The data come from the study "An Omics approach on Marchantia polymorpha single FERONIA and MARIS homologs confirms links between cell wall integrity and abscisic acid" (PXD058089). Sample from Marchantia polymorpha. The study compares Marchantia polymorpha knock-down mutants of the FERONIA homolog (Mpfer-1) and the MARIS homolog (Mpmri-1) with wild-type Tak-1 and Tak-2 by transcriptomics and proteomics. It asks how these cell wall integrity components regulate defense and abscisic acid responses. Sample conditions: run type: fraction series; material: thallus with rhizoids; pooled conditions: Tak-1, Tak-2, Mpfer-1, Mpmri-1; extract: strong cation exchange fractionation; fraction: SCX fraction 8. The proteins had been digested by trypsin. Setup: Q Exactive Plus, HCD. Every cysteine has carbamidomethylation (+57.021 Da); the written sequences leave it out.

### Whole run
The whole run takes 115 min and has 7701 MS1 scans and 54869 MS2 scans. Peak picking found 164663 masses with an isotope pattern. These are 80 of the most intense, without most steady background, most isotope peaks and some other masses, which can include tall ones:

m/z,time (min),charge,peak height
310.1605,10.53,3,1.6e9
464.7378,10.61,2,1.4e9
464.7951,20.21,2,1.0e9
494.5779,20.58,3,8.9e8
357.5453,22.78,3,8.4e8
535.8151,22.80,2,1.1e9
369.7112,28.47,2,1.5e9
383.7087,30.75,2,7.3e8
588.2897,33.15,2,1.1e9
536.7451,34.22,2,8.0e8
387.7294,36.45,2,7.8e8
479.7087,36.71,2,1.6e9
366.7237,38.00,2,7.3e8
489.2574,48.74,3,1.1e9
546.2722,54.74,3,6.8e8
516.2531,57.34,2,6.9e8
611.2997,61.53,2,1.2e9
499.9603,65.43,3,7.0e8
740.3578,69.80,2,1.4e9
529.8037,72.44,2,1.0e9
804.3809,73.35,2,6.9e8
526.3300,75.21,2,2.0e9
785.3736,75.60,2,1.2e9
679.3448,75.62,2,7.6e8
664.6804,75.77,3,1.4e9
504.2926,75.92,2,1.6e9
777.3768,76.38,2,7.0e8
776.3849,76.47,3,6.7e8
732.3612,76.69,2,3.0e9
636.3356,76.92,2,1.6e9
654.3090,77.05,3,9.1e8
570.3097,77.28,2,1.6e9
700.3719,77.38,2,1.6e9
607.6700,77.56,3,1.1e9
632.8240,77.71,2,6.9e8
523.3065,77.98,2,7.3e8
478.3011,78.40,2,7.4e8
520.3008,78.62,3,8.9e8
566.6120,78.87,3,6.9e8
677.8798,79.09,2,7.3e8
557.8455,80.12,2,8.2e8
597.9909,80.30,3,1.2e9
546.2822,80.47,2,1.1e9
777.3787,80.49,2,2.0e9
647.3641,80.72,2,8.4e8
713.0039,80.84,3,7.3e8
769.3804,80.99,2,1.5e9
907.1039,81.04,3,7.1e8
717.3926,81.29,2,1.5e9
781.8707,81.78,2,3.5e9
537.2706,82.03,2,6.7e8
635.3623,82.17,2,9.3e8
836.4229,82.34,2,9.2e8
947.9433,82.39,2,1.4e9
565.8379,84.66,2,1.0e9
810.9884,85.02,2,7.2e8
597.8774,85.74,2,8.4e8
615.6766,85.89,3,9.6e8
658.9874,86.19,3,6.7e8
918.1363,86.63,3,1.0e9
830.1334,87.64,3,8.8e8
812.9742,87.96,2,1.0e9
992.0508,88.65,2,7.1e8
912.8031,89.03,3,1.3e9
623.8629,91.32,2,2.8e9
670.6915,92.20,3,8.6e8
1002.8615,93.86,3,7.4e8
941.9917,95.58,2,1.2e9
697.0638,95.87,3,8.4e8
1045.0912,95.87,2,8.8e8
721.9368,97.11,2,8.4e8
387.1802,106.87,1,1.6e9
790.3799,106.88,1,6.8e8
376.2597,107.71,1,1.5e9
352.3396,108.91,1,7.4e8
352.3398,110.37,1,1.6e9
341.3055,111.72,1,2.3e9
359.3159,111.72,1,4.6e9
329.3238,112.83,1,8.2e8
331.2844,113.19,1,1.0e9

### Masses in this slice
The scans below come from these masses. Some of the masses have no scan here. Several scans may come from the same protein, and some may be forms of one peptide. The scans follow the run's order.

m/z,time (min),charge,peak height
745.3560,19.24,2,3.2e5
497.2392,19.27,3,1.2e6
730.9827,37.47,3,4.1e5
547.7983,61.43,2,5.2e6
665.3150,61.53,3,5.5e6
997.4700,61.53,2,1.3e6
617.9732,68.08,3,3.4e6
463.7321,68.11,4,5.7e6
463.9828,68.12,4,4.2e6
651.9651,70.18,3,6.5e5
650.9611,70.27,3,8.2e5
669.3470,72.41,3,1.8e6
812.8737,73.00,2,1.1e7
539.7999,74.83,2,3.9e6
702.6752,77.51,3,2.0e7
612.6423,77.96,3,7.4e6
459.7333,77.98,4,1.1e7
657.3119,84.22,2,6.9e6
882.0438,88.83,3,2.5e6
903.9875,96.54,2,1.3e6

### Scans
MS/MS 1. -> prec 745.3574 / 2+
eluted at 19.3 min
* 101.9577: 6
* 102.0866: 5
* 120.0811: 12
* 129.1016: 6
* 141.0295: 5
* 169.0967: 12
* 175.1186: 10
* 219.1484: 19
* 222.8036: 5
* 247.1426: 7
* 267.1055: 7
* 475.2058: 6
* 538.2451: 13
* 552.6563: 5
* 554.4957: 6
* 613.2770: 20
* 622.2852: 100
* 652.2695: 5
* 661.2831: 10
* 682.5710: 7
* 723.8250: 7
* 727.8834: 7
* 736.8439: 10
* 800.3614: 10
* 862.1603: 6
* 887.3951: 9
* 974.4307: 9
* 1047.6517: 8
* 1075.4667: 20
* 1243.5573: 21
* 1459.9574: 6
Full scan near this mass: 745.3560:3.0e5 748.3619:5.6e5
Proposed sequence: FVPATSSSSGHQER
Certainty: 90%
Other contenders: none
Protein: Aminotransferase class V domain-containing protein (Mp_7g01070, A0AAF6BUX9)
Identified fragments: 622.2852 (y12²⁺); 1243.5573 (y12); 613.2770 (y12-H2O²⁺); 1075.4667 (y10); 219.1484 (a2); 538.2451 (y10²⁺); 120.0811 (Imm-F); 169.0967 (PA internal); 175.1186 (y1); 800.3614 (y7); 736.8439 (prec-NH3²⁺); 974.4307 (y9); 887.3951 (y8); 247.1426 (b2)

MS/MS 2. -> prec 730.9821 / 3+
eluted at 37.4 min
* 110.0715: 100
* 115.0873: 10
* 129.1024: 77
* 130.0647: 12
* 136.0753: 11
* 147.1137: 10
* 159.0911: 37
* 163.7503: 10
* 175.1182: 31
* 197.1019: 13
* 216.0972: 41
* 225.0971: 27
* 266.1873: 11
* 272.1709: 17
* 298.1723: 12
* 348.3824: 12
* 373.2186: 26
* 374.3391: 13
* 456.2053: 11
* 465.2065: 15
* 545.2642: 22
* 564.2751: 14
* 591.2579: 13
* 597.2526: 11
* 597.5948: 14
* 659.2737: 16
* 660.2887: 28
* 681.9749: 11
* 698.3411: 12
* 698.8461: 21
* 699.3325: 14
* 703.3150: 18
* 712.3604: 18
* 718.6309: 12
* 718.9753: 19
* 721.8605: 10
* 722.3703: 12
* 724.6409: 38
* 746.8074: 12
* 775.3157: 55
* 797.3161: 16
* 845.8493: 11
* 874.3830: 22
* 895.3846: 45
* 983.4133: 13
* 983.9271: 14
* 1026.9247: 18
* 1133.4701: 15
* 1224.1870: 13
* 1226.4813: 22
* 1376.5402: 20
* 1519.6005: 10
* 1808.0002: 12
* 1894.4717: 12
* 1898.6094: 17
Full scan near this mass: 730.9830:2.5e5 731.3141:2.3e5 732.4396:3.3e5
Proposed sequence: HSTSSWKDEEEVDDGDTPR isolated at M+1
Certainty: 99%
Other contenders: none
Protein: Aminotransferase class V domain-containing protein (Mp_7g01070, A0AAF6BUX9)
Identified fragments: 110.0715 (Imm-H); 775.3157 (y7); 724.6409 (prec-H2O³⁺); 159.0911 (Imm-W); 175.1182 (y1); 660.2887 (y6); 225.0971 (b2); 373.2186 (y3); 874.3830 (y8); 545.2642 (y5); 1376.5402 (y12); 1026.9247 (y18²⁺); 272.1709 (y2); 465.2065 (b8²⁺); 197.1019 (a2); 983.4133 (y17²⁺); 456.2053 (b8-H2O²⁺); 845.8493 (y14²⁺)

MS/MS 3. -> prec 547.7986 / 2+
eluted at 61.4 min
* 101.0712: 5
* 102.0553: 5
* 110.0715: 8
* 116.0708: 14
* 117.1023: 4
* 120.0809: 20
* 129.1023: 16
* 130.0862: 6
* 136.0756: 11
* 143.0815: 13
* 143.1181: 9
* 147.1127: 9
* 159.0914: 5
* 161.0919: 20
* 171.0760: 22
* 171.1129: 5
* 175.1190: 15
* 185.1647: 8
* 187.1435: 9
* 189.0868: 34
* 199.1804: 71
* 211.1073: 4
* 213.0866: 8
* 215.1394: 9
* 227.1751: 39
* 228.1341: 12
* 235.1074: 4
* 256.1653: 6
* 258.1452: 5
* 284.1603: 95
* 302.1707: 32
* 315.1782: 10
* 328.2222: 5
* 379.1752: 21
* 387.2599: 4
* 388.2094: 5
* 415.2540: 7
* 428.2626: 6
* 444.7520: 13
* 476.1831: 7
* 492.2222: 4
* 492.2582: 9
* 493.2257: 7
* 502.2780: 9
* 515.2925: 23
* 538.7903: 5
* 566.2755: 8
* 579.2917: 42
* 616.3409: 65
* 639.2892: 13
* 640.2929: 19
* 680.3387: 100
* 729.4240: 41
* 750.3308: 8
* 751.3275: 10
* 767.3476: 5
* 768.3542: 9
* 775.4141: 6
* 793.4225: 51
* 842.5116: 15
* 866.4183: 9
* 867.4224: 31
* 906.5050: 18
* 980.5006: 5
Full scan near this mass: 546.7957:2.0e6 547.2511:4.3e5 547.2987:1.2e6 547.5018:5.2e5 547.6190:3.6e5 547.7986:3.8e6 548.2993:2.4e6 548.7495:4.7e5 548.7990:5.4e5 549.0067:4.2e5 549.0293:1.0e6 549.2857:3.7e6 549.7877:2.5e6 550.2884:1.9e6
Proposed sequence: STLLTSIGM[Oxidation]R
Certainty: 98%
Other contenders: none
Protein: ABC transporter domain-containing protein (AXG93_698s1310, A0A176VG92)
Identified fragments: 680.3387 (y6); 284.1603 (b3-H2O); 199.1804 (LL-CO internal); 616.3409 (y6-CH4SO); 793.4225 (y7); 579.2917 (y5); 729.4240 (y7-CH4SO); 227.1751 (LL internal); 189.0868 (b2); 302.1707 (b3); 515.2925 (y5-CH4SO); 171.0760 (b2-H2O); 379.1752 (y3); 161.0919 (a2); 906.5050 (y8); 175.1190 (y1); 842.5116 (y8-CH4SO); 444.7520 (y8-H2O²⁺); 315.1782 (y3-CH4SO); 143.1181 (IG-CO internal); 492.2582 (y4); 187.1435 (TL-CO internal); 215.1394 (TL internal); 415.2540 (b4); 775.4141 (y7-H2O); 428.2626 (y4-CH4SO); 388.2094 (y7-H2O²⁺); 328.2222 (TLL internal); 258.1452 (SIG internal); 538.7903 (prec-H2O²⁺); 171.1129 (IG internal); 387.2599 (a4)

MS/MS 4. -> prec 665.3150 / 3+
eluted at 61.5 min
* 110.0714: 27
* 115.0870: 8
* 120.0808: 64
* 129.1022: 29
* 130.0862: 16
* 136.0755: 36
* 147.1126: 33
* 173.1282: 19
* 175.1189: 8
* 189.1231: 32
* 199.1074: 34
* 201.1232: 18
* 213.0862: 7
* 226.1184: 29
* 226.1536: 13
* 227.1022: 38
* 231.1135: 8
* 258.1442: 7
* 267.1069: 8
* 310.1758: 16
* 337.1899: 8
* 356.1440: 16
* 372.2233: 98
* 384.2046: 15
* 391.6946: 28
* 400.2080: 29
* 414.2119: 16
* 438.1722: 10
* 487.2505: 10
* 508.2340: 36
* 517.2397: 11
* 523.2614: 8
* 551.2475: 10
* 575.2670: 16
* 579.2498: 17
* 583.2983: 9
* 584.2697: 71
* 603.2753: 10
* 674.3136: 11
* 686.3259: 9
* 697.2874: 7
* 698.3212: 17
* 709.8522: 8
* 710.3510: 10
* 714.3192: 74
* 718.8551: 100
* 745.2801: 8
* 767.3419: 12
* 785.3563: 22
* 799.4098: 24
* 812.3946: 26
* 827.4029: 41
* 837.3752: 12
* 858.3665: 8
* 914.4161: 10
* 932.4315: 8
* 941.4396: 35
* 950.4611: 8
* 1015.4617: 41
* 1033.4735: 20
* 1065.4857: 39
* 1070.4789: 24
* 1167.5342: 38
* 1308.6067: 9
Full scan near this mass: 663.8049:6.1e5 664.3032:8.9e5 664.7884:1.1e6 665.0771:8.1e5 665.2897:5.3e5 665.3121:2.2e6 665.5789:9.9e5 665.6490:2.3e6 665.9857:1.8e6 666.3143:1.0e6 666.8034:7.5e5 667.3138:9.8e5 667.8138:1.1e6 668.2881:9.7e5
Proposed sequence: YIHENGIPEETCQLYK
Certainty: 99%
Other contenders: none
Protein: Peptidase C1A papain C-terminal domain-containing protein (Mp_6g00510, A0AAF6BM32)
Identified fragments: 714.3192 (b6); 584.2697 (y9²⁺); 827.4029 (b7); 1167.5342 (y9); 136.0755 (Imm-Y); 941.4396 (y7); 147.1126 (y1); 129.1022 (y1-H2O); 110.0714 (Imm-H); 812.3946 (y6); 799.4098 (a7); 1070.4789 (y8); 130.0862 (y1-NH3); 575.2670 (y9-H2O²⁺); 414.2119 (b3); 356.1440 (PEE internal); 310.1758 (y2); 438.1722 (HENG internal); 686.3259 (a6); 745.2801 (PEETCQ internal); 697.2874 (b6-NH3)

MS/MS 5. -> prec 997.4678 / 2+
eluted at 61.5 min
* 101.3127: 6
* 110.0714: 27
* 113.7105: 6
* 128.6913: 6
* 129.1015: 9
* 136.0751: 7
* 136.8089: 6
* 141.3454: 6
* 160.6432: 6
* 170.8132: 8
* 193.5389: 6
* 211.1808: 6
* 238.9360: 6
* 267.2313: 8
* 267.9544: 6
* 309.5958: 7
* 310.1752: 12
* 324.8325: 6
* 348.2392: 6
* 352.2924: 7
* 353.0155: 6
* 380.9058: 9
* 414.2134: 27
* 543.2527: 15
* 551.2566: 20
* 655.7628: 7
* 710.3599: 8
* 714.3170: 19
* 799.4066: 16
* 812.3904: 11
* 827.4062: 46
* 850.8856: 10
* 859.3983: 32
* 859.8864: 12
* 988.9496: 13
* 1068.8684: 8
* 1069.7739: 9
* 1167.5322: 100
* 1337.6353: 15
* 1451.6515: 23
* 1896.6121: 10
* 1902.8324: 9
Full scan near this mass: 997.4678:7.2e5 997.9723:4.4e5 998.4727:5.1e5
The same neutral mass as scan 4, in a different charge state and at about the same time. Shared peaks include scan 4's b3, b6, b7, y2, y6 and y9.
Proposed sequence: YIHENGIPEETCQLYK
Certainty: 99%
Other contenders: none
Protein: Peptidase C1A papain C-terminal domain-containing protein (Mp_6g00510, A0AAF6BM32)
Identified fragments: 1167.5322 (y9); 827.4062 (b7); 859.3983 (y14²⁺); 110.0714 (Imm-H); 414.2134 (b3); 714.3170 (b6); 799.4066 (a7); 1337.6353 (y11); 543.2527 (b4); 988.9496 (prec-NH3²⁺); 310.1752 (y2); 812.3904 (y6); 850.8856 (y14-NH3²⁺); 129.1015 (y1-H2O); 136.0751 (Imm-Y)

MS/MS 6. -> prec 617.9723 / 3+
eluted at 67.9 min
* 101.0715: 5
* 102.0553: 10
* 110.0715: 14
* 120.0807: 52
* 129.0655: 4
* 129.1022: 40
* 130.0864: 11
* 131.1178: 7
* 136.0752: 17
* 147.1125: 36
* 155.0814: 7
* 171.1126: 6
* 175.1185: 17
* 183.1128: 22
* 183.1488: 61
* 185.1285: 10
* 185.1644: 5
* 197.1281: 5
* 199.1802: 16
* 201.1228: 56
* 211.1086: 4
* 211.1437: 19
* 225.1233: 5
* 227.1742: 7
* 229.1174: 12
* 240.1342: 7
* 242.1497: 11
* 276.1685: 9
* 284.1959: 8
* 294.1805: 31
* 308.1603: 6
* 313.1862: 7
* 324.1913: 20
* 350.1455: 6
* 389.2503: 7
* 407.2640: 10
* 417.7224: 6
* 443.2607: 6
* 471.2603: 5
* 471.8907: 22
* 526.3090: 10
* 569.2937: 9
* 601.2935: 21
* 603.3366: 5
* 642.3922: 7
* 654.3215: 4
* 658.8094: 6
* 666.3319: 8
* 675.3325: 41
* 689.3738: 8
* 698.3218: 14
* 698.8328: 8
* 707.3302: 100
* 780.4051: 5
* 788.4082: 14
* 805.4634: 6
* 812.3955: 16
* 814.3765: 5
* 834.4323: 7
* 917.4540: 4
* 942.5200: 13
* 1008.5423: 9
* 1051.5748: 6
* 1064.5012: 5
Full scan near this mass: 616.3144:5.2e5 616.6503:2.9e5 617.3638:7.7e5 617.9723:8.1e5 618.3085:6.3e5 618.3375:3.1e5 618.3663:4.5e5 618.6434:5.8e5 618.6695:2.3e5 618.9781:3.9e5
Proposed sequence: EVPIPDHM[Oxidation]DIYHLTR
Certainty: 99%
Other contenders: none
Protein: ABC transporter domain-containing protein (AXG93_698s1310, A0A176VG92)
Identified fragments: 707.3302 (y11²⁺); 201.1228 (a2); 675.3325 (y11-CH4SO²⁺); 601.2935 (y9²⁺); 136.0752 (Imm-Y); 175.1185 (y1); 812.3955 (y13²⁺); 698.3218 (y11-H2O²⁺); 110.0715 (Imm-H); 229.1174 (b2); 526.3090 (y4); 407.2640 (VPIP internal); 102.0553 (a1); 569.2937 (y9-CH4SO²⁺); 276.1685 (y2); 689.3738 (y5); 389.2503 (y3); 308.1603 (b3-H2O); 658.8094 (y10²⁺); 350.1455 (PDH internal); 780.4051 (y13-CH4SO²⁺); 1064.5012 (y8); 211.1086 (b2-H2O)

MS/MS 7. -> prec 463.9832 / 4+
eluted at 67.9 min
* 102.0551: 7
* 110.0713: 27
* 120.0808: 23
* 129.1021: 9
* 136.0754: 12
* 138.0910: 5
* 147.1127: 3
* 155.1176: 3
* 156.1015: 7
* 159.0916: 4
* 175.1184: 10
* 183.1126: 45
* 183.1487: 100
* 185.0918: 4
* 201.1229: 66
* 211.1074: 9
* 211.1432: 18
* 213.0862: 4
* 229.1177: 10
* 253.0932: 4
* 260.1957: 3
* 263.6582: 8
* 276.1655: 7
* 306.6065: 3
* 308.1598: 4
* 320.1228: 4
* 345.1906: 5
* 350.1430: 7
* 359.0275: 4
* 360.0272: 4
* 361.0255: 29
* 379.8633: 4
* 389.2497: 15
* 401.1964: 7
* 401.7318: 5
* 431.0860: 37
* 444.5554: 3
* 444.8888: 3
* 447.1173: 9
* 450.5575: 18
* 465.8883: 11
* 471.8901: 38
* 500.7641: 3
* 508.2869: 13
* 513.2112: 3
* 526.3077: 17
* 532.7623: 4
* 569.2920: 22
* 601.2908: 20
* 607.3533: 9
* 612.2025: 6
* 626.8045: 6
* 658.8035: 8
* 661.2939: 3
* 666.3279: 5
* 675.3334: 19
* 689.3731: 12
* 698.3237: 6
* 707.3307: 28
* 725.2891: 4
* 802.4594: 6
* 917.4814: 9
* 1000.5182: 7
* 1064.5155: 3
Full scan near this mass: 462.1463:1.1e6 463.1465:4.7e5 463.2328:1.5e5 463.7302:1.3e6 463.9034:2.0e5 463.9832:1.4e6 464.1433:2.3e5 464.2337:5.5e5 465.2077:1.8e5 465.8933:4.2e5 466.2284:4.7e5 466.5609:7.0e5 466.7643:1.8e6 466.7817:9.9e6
Proposed sequence: EVPIPDHM[Oxidation]DIYHLTR isolated at M+1
Certainty: 99%
Other contenders: none
Protein: ABC transporter domain-containing protein (AXG93_698s1310, A0A176VG92)
Identified fragments: 183.1487 (PI-CO internal); 201.1229 (a2); 471.8901 (y11³⁺); 707.3307 (y11²⁺); 110.0713 (Imm-H); 569.2920 (y9-CH4SO²⁺); 601.2908 (y9²⁺); 675.3334 (y11-CH4SO²⁺); 211.1432 (PI internal); 526.3077 (y4); 389.2497 (y3); 689.3731 (y5); 136.0754 (Imm-Y); 229.1177 (b2); 175.1184 (y1); 917.4814 (y7); 211.1074 (b2-H2O); 658.8035 (y10²⁺); 263.6582 (y4²⁺); 350.1430 (PDH internal); 102.0551 (a1); 401.1964 (y9³⁺); 276.1655 (y2); 1000.5182 (y8-CH4SO); 612.2025 (PDHM[Oxidation]D internal); 698.3237 (y11-H2O²⁺); 626.8045 (y10-CH4SO²⁺); 802.4594 (y6); 345.1906 (y5²⁺); 401.7318 (y6²⁺); 532.7623 (y8²⁺); 725.2891 (PDHM[Oxidation]DI internal); 308.1598 (b3-H2O); 213.0862 (PD internal); 185.0918 (PD-CO internal); 253.0932 (DH internal); 1064.5155 (y8); 513.2112 (HM[Oxidation]DI internal); 500.7641 (y8-CH4SO²⁺)

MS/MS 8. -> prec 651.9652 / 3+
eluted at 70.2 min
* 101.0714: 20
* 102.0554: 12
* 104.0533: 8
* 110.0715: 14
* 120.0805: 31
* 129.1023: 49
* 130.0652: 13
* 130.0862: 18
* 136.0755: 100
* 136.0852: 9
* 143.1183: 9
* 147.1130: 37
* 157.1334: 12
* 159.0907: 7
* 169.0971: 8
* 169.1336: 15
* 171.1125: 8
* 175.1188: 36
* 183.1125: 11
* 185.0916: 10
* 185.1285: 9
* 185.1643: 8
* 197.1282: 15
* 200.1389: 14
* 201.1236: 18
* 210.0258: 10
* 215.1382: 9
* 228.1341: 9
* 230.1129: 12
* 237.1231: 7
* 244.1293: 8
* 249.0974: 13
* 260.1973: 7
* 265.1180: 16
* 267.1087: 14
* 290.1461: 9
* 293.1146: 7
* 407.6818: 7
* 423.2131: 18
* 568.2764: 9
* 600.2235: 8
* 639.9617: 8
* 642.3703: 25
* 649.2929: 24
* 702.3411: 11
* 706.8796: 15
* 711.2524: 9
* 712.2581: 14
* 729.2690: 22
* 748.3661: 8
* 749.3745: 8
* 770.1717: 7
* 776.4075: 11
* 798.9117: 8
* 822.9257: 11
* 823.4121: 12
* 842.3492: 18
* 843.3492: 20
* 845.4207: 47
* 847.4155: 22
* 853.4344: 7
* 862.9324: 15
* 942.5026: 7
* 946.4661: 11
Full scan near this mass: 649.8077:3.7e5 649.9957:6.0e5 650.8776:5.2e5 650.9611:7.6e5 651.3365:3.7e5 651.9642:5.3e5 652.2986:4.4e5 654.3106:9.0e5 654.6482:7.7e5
Proposed sequence: EHWM[Oxidation]EIYTPVNEQMK isolated at M+3
Certainty: 80%
Other contenders: EHW[Oxidation]MEIYTPVNEQMK isolated at M+3 (20%)
The fragments leave the site open.
Protein: K Homology domain-containing protein (AXG93_458s1060, A0A176VYM1)
Identified fragments for the first candidate: 136.0755 (Imm-Y); 129.1023 (y1-H2O); 845.4207 (y7); 147.1130 (y1); 649.2929 (y5); 729.2690 (b5); 101.0714 (Imm-Q); 843.3492 (b6+i); 130.0862 (y1-NH3); 842.3492 (b6); 423.2131 (y7²⁺); 267.1087 (b2); 110.0715 (Imm-H); 712.2581 (b5-H2O+i); 249.0974 (b2-H2O); 102.0554 (a1); 946.4661 (y8); 568.2764 (PVNEQ internal); 711.2524 (b5-H2O); 104.0533 (Imm-M); 749.3745 (y6+i); 600.2235 (b4); 748.3661 (y6); 159.0907 (Imm-W)

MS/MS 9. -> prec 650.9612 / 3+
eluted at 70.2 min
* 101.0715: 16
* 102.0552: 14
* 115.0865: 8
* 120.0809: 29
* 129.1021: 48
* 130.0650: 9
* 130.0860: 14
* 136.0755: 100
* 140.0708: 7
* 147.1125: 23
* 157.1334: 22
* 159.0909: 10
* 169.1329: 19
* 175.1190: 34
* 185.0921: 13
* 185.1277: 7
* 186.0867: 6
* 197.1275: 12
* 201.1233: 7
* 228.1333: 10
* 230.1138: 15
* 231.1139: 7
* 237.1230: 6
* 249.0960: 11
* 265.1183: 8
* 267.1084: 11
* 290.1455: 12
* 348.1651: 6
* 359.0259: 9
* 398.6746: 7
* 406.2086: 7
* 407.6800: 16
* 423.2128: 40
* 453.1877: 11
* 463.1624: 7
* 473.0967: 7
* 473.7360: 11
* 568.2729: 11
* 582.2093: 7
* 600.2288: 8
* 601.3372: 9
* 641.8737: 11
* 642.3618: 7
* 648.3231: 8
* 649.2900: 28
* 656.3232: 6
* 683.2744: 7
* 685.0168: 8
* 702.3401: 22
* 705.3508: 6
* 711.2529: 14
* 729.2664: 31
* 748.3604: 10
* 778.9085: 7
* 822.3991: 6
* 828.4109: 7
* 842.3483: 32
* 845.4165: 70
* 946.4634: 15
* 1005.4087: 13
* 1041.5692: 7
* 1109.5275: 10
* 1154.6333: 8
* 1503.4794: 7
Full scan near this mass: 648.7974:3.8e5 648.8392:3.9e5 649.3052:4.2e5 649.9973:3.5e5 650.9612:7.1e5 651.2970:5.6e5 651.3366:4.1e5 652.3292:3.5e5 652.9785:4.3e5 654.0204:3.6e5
Proposed sequence: EHWM[Oxidation]EIYTPVNEQMK
Certainty: 99%
Other contenders: none
Protein: K Homology domain-containing protein (AXG93_458s1060, A0A176VYM1)
Identified fragments: 136.0755 (Imm-Y); 845.4165 (y7); 129.1021 (y1-H2O); 423.2128 (y7²⁺); 842.3483 (b6); 729.2664 (b5); 649.2900 (y5); 147.1125 (y1); 169.1329 (PV-CO internal); 101.0715 (Imm-Q); 946.4634 (y8); 711.2529 (b5-H2O); 130.0860 (y1-NH3); 102.0552 (a1); 1005.4087 (b7); 197.1275 (PV internal); 453.1877 (b3); 249.0960 (b2-H2O); 267.1084 (b2); 473.7360 (y8²⁺); 568.2729 (PVNEQ internal); 1109.5275 (y9); 159.0909 (Imm-W); 748.3604 (y6); 265.1183 (YT internal); 406.2086 (y3); 463.1624 (WM[Oxidation]E internal); 582.2093 (b4-H2O); 237.1230 (YT-CO internal)

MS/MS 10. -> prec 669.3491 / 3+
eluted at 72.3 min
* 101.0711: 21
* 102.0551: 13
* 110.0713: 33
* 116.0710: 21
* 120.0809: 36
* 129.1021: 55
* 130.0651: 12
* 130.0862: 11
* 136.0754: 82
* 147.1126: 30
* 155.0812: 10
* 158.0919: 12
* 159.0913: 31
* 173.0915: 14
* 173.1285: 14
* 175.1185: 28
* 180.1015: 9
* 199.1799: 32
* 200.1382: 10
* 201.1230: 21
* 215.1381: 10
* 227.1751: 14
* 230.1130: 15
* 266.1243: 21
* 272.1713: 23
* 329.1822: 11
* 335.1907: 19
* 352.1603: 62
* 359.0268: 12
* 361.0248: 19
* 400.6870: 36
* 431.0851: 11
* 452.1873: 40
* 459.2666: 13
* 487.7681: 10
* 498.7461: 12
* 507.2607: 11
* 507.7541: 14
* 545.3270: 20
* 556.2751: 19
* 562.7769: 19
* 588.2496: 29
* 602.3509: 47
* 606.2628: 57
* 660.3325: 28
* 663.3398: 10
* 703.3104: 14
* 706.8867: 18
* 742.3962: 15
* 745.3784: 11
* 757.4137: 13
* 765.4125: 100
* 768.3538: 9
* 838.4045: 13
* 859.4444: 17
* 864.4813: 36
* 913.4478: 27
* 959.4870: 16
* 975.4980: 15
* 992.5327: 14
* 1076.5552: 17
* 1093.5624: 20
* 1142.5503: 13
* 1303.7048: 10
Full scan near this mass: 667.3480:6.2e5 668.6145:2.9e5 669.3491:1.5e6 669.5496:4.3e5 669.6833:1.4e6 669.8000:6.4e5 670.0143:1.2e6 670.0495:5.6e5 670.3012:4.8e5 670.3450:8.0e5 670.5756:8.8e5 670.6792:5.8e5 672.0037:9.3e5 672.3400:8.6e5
Proposed sequence: HQGEPGPPLTQVYGPLSTK
Certainty: 99%
Other contenders: none
Protein: Aminotransferase class V domain-containing protein (Mp_7g01070, A0AAF6BUX9)
Identified fragments: 765.4125 (y7); 136.0754 (Imm-Y); 352.1603 (b7²⁺); 606.2628 (b6); 129.1021 (y1-H2O); 602.3509 (y6); 452.1873 (b4); 864.4813 (y8); 400.6870 (b8²⁺); 110.0713 (Imm-H); 147.1126 (y1); 588.2496 (b6-H2O); 913.4478 (b9); 101.0711 (Imm-Q); 201.1230 (LS internal); 116.0710 (y2-NH3²⁺); 266.1243 (b2); 545.3270 (y5); 335.1907 (y3); 562.7769 (b11-H2O²⁺); 1076.5552 (y10-NH3); 230.1130 (TQ internal); 507.7541 (b10²⁺); 992.5327 (y9); 703.3104 (b7); 173.1285 (LS-CO internal); 1142.5503 (b11); 102.0551 (Imm-E); 498.7461 (b10-H2O²⁺); 130.0862 (y1-NH3); 329.1822 (TQV internal); 487.7681 (y9-H2O²⁺); 1303.7048 (y12); 215.1381 (LT internal); 155.0812 (PG internal); 663.3398 (prec-H2O³⁺)

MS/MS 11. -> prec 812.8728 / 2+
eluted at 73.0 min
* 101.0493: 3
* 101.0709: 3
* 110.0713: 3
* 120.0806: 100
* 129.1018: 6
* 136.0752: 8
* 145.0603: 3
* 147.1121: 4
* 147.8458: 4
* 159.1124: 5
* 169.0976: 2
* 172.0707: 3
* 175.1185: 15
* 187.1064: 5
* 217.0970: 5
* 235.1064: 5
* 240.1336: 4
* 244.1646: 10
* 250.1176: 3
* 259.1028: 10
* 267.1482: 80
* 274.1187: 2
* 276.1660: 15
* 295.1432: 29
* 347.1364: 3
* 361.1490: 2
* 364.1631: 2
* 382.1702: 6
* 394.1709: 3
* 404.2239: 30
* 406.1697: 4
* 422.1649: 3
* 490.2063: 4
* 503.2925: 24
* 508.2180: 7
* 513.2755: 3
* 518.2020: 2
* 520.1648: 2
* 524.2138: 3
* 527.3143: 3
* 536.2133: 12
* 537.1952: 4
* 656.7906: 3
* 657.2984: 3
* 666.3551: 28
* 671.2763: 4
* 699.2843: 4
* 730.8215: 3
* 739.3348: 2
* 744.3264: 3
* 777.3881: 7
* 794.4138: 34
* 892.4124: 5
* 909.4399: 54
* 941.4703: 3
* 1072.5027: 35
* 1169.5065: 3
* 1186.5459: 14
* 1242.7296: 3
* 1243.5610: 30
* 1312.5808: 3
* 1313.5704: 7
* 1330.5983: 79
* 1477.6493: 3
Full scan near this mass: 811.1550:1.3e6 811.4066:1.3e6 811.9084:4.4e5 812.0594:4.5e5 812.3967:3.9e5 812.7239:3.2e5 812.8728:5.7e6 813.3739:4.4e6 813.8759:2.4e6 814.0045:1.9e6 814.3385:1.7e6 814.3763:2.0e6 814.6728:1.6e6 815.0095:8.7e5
Proposed sequence: FFSGNYDQYVQTR
Certainty: 99%
Other contenders: none
Protein: ABC transporter domain-containing protein (AXG93_698s1310, A0A176VG92)
Identified fragments: 120.0806 (Imm-F); 267.1482 (a2); 1330.5983 (y11); 909.4399 (y7); 1072.5027 (y8); 794.4138 (y6); 404.2239 (y3); 1243.5610 (y10); 295.1432 (b2); 666.3551 (y5); 503.2925 (y4); 276.1660 (y2); 175.1185 (y1); 1186.5459 (y9); 536.2133 (b5-NH3); 259.1028 (SGN internal); 136.0752 (Imm-Y); 777.3881 (y6-NH3); 1313.5704 (y11-NH3); 892.4124 (y7-NH3); 217.0970 (FS-H2O internal); 235.1064 (FS internal); 406.1697 (FSGN internal); 145.0603 (SG internal); 1312.5808 (y11-H2O); 422.1649 (SGNY internal); 730.8215 (y12-NH3²⁺); 101.0709 (Imm-Q); 172.0707 (GN internal); 364.1631 (b3-H2O); 739.3348 (y12²⁺)

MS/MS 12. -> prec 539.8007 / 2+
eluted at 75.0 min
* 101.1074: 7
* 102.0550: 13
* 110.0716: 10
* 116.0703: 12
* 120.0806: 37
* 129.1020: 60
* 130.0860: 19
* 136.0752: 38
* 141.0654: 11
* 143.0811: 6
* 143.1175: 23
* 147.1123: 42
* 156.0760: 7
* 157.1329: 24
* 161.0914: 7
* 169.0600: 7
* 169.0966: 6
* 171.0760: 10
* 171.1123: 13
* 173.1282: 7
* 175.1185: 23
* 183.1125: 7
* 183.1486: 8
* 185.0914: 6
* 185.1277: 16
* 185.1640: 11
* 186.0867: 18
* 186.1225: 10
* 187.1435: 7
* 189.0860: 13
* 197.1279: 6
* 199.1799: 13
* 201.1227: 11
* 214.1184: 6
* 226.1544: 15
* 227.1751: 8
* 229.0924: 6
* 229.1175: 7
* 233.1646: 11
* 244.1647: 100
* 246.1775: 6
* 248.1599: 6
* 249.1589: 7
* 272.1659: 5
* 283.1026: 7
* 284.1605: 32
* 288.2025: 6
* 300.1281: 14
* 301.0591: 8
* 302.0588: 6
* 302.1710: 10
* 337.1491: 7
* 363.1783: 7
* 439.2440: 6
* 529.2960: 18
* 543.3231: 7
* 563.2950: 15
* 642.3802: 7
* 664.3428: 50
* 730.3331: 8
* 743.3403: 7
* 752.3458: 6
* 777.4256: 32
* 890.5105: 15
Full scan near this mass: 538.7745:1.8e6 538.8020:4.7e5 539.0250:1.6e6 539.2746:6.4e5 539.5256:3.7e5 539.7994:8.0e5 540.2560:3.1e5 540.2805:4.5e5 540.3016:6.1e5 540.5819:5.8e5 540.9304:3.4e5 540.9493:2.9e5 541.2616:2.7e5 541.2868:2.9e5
Relative to scan 3, the neutral mass is about 16.00 Da lighter. Shared peaks include that scan's b2, b3 and y1. Shifted by that mass: scan 3's y3 to 363.1783, y5 to 563.2950, y6 to 664.3428, y7 to 777.4256, y8 to 890.5105.
Proposed sequence: STLLTSIGMR
Certainty: 95%
Other contenders: none
Protein: ABC transporter domain-containing protein (AXG93_698s1310, A0A176VG92)
Identified fragments: 664.3428 (y6); 777.4256 (y7); 284.1605 (b3-H2O); 175.1185 (y1); 563.2950 (y5); 890.5105 (y8); 189.0860 (b2); 302.1710 (b3); 171.0760 (b2-H2O); 161.0914 (a2); 363.1783 (y3)

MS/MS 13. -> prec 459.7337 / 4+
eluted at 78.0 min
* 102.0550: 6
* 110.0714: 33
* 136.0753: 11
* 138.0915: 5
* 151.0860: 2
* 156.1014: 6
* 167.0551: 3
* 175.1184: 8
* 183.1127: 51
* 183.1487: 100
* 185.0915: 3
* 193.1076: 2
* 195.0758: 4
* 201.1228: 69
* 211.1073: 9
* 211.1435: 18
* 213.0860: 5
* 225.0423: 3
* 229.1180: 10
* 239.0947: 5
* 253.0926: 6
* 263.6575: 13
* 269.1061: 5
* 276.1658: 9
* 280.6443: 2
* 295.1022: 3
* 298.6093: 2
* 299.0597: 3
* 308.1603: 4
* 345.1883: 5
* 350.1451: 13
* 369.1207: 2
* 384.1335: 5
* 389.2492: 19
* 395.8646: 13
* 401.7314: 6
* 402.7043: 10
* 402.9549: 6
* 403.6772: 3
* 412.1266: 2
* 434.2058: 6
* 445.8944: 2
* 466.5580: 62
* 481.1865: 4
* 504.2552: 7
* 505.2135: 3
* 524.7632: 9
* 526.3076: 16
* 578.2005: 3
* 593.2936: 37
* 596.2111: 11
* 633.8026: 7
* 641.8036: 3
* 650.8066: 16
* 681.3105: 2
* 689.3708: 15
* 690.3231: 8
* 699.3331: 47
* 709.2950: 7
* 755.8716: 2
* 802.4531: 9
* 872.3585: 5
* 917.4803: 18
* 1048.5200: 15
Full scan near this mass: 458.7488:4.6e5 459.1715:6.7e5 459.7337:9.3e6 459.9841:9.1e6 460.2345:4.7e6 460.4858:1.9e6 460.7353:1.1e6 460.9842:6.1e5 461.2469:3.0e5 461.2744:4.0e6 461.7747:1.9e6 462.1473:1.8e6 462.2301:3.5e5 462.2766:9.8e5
Against scan 6, this peptide measures about 15.99 Da lighter. Recurring here: that scan's b2, y1, y2, y3, y4 and y5. Moved by the same mass, divided by the ion's charge: scan 6's y8 to 1048.5200, y9²⁺ to 593.2936, y10²⁺ to 650.8066, y11²⁺ to 699.3331.
Proposed sequence: EVPIPDHMDIYHLTR
Certainty: 99%
Other contenders: none
Protein: ABC transporter domain-containing protein (AXG93_698s1310, A0A176VG92)
Identified fragments: 183.1487 (PI-CO internal); 201.1228 (a2); 466.5580 (y11³⁺); 699.3331 (y11²⁺); 593.2936 (y9²⁺); 110.0714 (Imm-H); 389.2492 (y3); 917.4803 (y7); 211.1435 (PI internal); 650.8066 (y10²⁺); 526.3076 (y4); 689.3708 (y5); 1048.5200 (y8); 395.8646 (y9³⁺); 350.1451 (PDH internal); 263.6575 (y4²⁺); 136.0753 (Imm-Y); 596.2111 (PDHMD internal); 402.7043 (y13⁴⁺); 229.1180 (b2); 802.4531 (y6); 276.1658 (y2); 211.1073 (b2-H2O); 524.7632 (y8²⁺); 690.3231 (y11-H2O²⁺); 175.1184 (y1); 709.2950 (PDHMDI internal); 504.2552 (y12³⁺); 253.0926 (DH internal); 402.9549 (y13⁴⁺+i); 434.2058 (y10³⁺); 401.7314 (y6²⁺); 102.0550 (a1); 345.1883 (y5²⁺); 269.1061 (HM internal); 384.1335 (DHM internal); 213.0860 (PD internal); 481.1865 (PDHM internal); 308.1603 (b3-H2O); 185.0915 (PD-CO internal); 641.8036 (y10-H2O²⁺); 755.8716 (y12²⁺)

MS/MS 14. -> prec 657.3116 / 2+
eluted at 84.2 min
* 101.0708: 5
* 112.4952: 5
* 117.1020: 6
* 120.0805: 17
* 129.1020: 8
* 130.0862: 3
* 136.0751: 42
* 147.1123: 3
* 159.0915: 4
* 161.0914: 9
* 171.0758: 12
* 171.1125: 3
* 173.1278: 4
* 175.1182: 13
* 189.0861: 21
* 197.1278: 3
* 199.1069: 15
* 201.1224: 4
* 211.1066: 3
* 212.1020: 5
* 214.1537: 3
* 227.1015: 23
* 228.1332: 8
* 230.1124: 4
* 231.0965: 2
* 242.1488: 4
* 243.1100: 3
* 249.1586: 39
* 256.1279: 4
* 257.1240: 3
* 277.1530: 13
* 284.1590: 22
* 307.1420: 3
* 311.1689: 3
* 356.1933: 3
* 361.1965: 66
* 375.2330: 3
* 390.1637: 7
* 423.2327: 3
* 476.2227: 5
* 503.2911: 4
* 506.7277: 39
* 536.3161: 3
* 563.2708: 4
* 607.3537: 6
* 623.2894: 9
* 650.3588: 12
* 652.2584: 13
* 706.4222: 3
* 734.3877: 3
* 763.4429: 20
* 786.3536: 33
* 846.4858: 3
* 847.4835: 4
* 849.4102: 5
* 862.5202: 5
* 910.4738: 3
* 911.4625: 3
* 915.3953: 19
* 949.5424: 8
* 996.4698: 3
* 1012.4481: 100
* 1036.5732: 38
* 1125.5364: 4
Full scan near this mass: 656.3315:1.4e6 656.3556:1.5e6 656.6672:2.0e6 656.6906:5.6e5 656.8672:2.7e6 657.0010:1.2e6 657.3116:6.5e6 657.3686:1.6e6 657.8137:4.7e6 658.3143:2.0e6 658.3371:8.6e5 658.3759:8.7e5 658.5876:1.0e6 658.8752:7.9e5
Proposed sequence: TSLPEYFDWR
Certainty: 99%
Other contenders: none
Protein: Peptidase C1A papain C-terminal domain-containing protein (Mp_6g00510, A0AAF6BM32)
Identified fragments: 1012.4481 (y7); 361.1965 (y2); 136.0751 (Imm-Y); 506.7277 (y7²⁺); 786.3536 (y5); 227.1015 (PE internal); 284.1590 (b3-H2O); 189.0861 (b2); 915.3953 (y6); 120.0805 (Imm-F); 199.1069 (PE-CO internal); 175.1182 (y1); 652.2584 (PEYFD internal); 171.0758 (b2-H2O); 623.2894 (y4); 161.0914 (a2); 390.1637 (PEY internal); 476.2227 (y3); 1125.5364 (y8); 201.1224 (SL internal); 563.2708 (y8²⁺); 159.0915 (Imm-W); 173.1278 (SL-CO internal)

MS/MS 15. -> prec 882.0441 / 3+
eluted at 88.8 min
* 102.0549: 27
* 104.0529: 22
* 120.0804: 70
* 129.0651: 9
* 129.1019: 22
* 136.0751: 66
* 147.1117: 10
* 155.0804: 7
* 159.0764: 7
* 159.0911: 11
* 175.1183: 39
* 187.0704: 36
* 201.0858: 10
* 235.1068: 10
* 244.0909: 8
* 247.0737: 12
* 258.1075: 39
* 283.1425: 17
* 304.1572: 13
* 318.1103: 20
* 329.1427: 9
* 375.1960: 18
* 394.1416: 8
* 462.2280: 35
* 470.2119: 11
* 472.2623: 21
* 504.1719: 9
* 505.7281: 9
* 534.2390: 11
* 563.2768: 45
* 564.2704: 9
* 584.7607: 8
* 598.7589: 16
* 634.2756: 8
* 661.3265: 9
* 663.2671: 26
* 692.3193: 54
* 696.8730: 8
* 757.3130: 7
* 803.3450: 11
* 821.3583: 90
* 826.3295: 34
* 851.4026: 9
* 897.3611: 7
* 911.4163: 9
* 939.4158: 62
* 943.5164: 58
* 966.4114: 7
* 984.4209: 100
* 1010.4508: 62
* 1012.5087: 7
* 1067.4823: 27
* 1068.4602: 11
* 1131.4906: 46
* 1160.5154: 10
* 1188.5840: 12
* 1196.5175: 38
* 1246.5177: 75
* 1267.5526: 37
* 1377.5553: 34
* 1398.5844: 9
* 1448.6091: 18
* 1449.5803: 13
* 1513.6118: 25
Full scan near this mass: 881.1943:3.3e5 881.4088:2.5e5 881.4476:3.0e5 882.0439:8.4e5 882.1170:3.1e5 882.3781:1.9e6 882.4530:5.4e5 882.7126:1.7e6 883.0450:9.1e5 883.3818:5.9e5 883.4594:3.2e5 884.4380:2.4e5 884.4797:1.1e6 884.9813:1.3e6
Proposed sequence: FRDEDYLAGEAMDFYEETSAER
Certainty: 99%
Other contenders: none
Protein: Aminotransferase class V domain-containing protein (Mp_7g01070, A0AAF6BUX9)
Identified fragments: 984.4209 (y8); 821.3583 (y7); 1246.5177 (y10); 120.0804 (Imm-F); 136.0751 (Imm-Y); 1010.4508 (b8); 939.4158 (b7); 692.3193 (y6); 1131.4906 (y9); 563.2768 (y5); 175.1183 (y1); 258.1075 (AGE internal); 1196.5175 (b10); 1267.5526 (b11); 187.0704 (GE internal); 462.2280 (y4); 1377.5553 (y11); 826.3295 (b6); 1067.4823 (b9); 102.0549 (Imm-E); 663.2671 (b5); 1513.6118 (b13); 104.0529 (Imm-M); 318.1103 (AMD internal); 1448.6091 (y12); 375.1960 (y3); 598.7589 (b10²⁺); 304.1572 (y2); 247.0737 (MD internal); 470.2119 (b7²⁺); 534.2390 (b9²⁺); 803.3450 (y7-H2O); 201.0858 (EA internal); 129.0651 (AG internal); 505.7281 (b8²⁺); 911.4163 (a7); 329.1427 (AGEA internal); 1398.5844 (b12); 634.2756 (b11²⁺); 394.1416 (MDF internal); 966.4114 (y8-H2O); 159.0764 (SA internal); 757.3130 (b13²⁺)

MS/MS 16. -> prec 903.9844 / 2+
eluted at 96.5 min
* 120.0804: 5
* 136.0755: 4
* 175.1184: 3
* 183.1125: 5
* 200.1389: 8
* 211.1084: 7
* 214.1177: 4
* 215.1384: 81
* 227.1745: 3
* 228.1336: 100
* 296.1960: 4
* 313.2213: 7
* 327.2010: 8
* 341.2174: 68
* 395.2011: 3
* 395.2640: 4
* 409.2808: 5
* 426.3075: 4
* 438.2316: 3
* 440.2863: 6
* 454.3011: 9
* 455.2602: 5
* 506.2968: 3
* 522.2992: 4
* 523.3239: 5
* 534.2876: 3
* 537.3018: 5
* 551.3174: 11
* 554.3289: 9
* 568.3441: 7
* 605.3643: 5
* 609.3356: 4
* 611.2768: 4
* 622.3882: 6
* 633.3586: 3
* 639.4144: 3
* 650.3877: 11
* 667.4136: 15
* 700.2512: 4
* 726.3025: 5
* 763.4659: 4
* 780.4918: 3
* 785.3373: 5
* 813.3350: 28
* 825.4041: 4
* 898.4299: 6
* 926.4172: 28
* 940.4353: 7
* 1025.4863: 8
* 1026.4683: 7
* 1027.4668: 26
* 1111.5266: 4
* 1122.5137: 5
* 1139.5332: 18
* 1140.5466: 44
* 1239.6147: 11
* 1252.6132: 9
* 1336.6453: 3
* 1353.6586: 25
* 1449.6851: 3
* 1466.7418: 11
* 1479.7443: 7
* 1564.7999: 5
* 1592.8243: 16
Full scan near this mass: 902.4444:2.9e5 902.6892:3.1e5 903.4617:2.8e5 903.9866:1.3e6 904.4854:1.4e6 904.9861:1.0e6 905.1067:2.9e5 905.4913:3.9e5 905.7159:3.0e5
Proposed sequence: LNILNVLSDTDSHGLPV
Certainty: 99%
Other contenders: none
Protein: Rhamnogalacturonase A/B/Epimerase-like pectate lyase domain-containing protein (AXG93_4295s1830, A0A176WAS6)
Identified fragments: 228.1336 (b2); 215.1384 (y2); 341.2174 (b3); 1140.5466 (y11); 1027.4668 (y10); 1353.6586 (y13); 1592.8243 (b15); 667.4136 (b6); 650.3877 (b6-NH3); 551.3174 (b5-NH3); 1466.7418 (y14); 1239.6147 (y12); 454.3011 (b4); 327.2010 (LNV internal); 200.1389 (a2); 940.4353 (y9); 313.2213 (a3); 568.3441 (b5); 211.1084 (b2-NH3); 1479.7443 (b14); 440.2863 (ILNV internal); 455.2602 (NILN internal); 763.4659 (b7-NH3); 609.3356 (y6); 522.2992 (y5); 426.3075 (a4); 214.1177 (NV internal); 825.4041 (y8); 395.2011 (SHGL internal); 780.4918 (b7); 227.1745 (IL internal); 1336.6453 (y13-NH3); 639.4144 (a6)

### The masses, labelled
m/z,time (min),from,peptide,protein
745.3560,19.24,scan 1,FVPATSSSSGHQER,Aminotransferase class V domain-containing protein (A0AAF6BUX9)
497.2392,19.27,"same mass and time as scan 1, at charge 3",FVPATSSSSGHQER,Aminotransferase class V domain-containing protein (A0AAF6BUX9)
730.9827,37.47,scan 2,HSTSSWKDEEEVDDGDTPR isolated at M+1,Aminotransferase class V domain-containing protein (A0AAF6BUX9)
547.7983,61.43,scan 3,STLLTSIGM[Oxidation]R,ABC transporter domain-containing protein (A0A176VG92)
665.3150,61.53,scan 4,YIHENGIPEETCQLYK,Peptidase C1A papain C-terminal domain-containing protein (A0AAF6BM32)
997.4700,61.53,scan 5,YIHENGIPEETCQLYK,Peptidase C1A papain C-terminal domain-containing protein (A0AAF6BM32)
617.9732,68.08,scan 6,EVPIPDHM[Oxidation]DIYHLTR,ABC transporter domain-containing protein (A0A176VG92)
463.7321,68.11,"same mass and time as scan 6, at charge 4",EVPIPDHM[Oxidation]DIYHLTR,ABC transporter domain-containing protein (A0A176VG92)
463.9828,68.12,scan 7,EVPIPDHM[Oxidation]DIYHLTR isolated at M+1,ABC transporter domain-containing protein (A0A176VG92)
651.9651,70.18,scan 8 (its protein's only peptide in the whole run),EHWM[Oxidation]EIYTPVNEQMK isolated at M+3 (site uncertain),K Homology domain-containing protein (A0A176VYM1) (rests on one peptide)
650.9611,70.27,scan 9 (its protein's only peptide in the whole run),EHWM[Oxidation]EIYTPVNEQMK,K Homology domain-containing protein (A0A176VYM1) (rests on one peptide)
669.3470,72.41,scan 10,HQGEPGPPLTQVYGPLSTK,Aminotransferase class V domain-containing protein (A0AAF6BUX9)
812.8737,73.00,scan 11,FFSGNYDQYVQTR,ABC transporter domain-containing protein (A0A176VG92)
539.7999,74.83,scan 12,STLLTSIGMR,ABC transporter domain-containing protein (A0A176VG92)
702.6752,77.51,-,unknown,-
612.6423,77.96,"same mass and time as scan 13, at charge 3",EVPIPDHMDIYHLTR,ABC transporter domain-containing protein (A0A176VG92)
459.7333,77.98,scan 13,EVPIPDHMDIYHLTR,ABC transporter domain-containing protein (A0A176VG92)
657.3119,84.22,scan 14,TSLPEYFDWR,Peptidase C1A papain C-terminal domain-containing protein (A0AAF6BM32)
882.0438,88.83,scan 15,FRDEDYLAGEAMDFYEETSAER,Aminotransferase class V domain-containing protein (A0AAF6BUX9)
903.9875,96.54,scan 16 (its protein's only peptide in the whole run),LNILNVLSDTDSHGLPV,Rhamnogalacturonase A/B/Epimerase-like pectate lyase domain-containing protein (A0A176WAS6) (rests on one peptide)

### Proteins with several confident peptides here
- Scans 1, 2, 10 and 15: 4 peptides of Aminotransferase class V domain-containing protein (Mp_7g01070, A0AAF6BUX9). These scans cover residues 51-69, 428-441, 495-513 and 613-634 of its 637 residues.
- Scans 3, 6, 7, 11, 12 and 13: 3 peptides of ABC transporter domain-containing protein (AXG93_698s1310, A0A176VG92). These scans cover residues 217-241 and 398-410 of its 702 residues.
- Scans 4, 5 and 14: 2 peptides of Peptidase C1A papain C-terminal domain-containing protein (Mp_6g00510, A0AAF6BM32). These scans cover residues 95-104 and 179-194 of its 346 residues.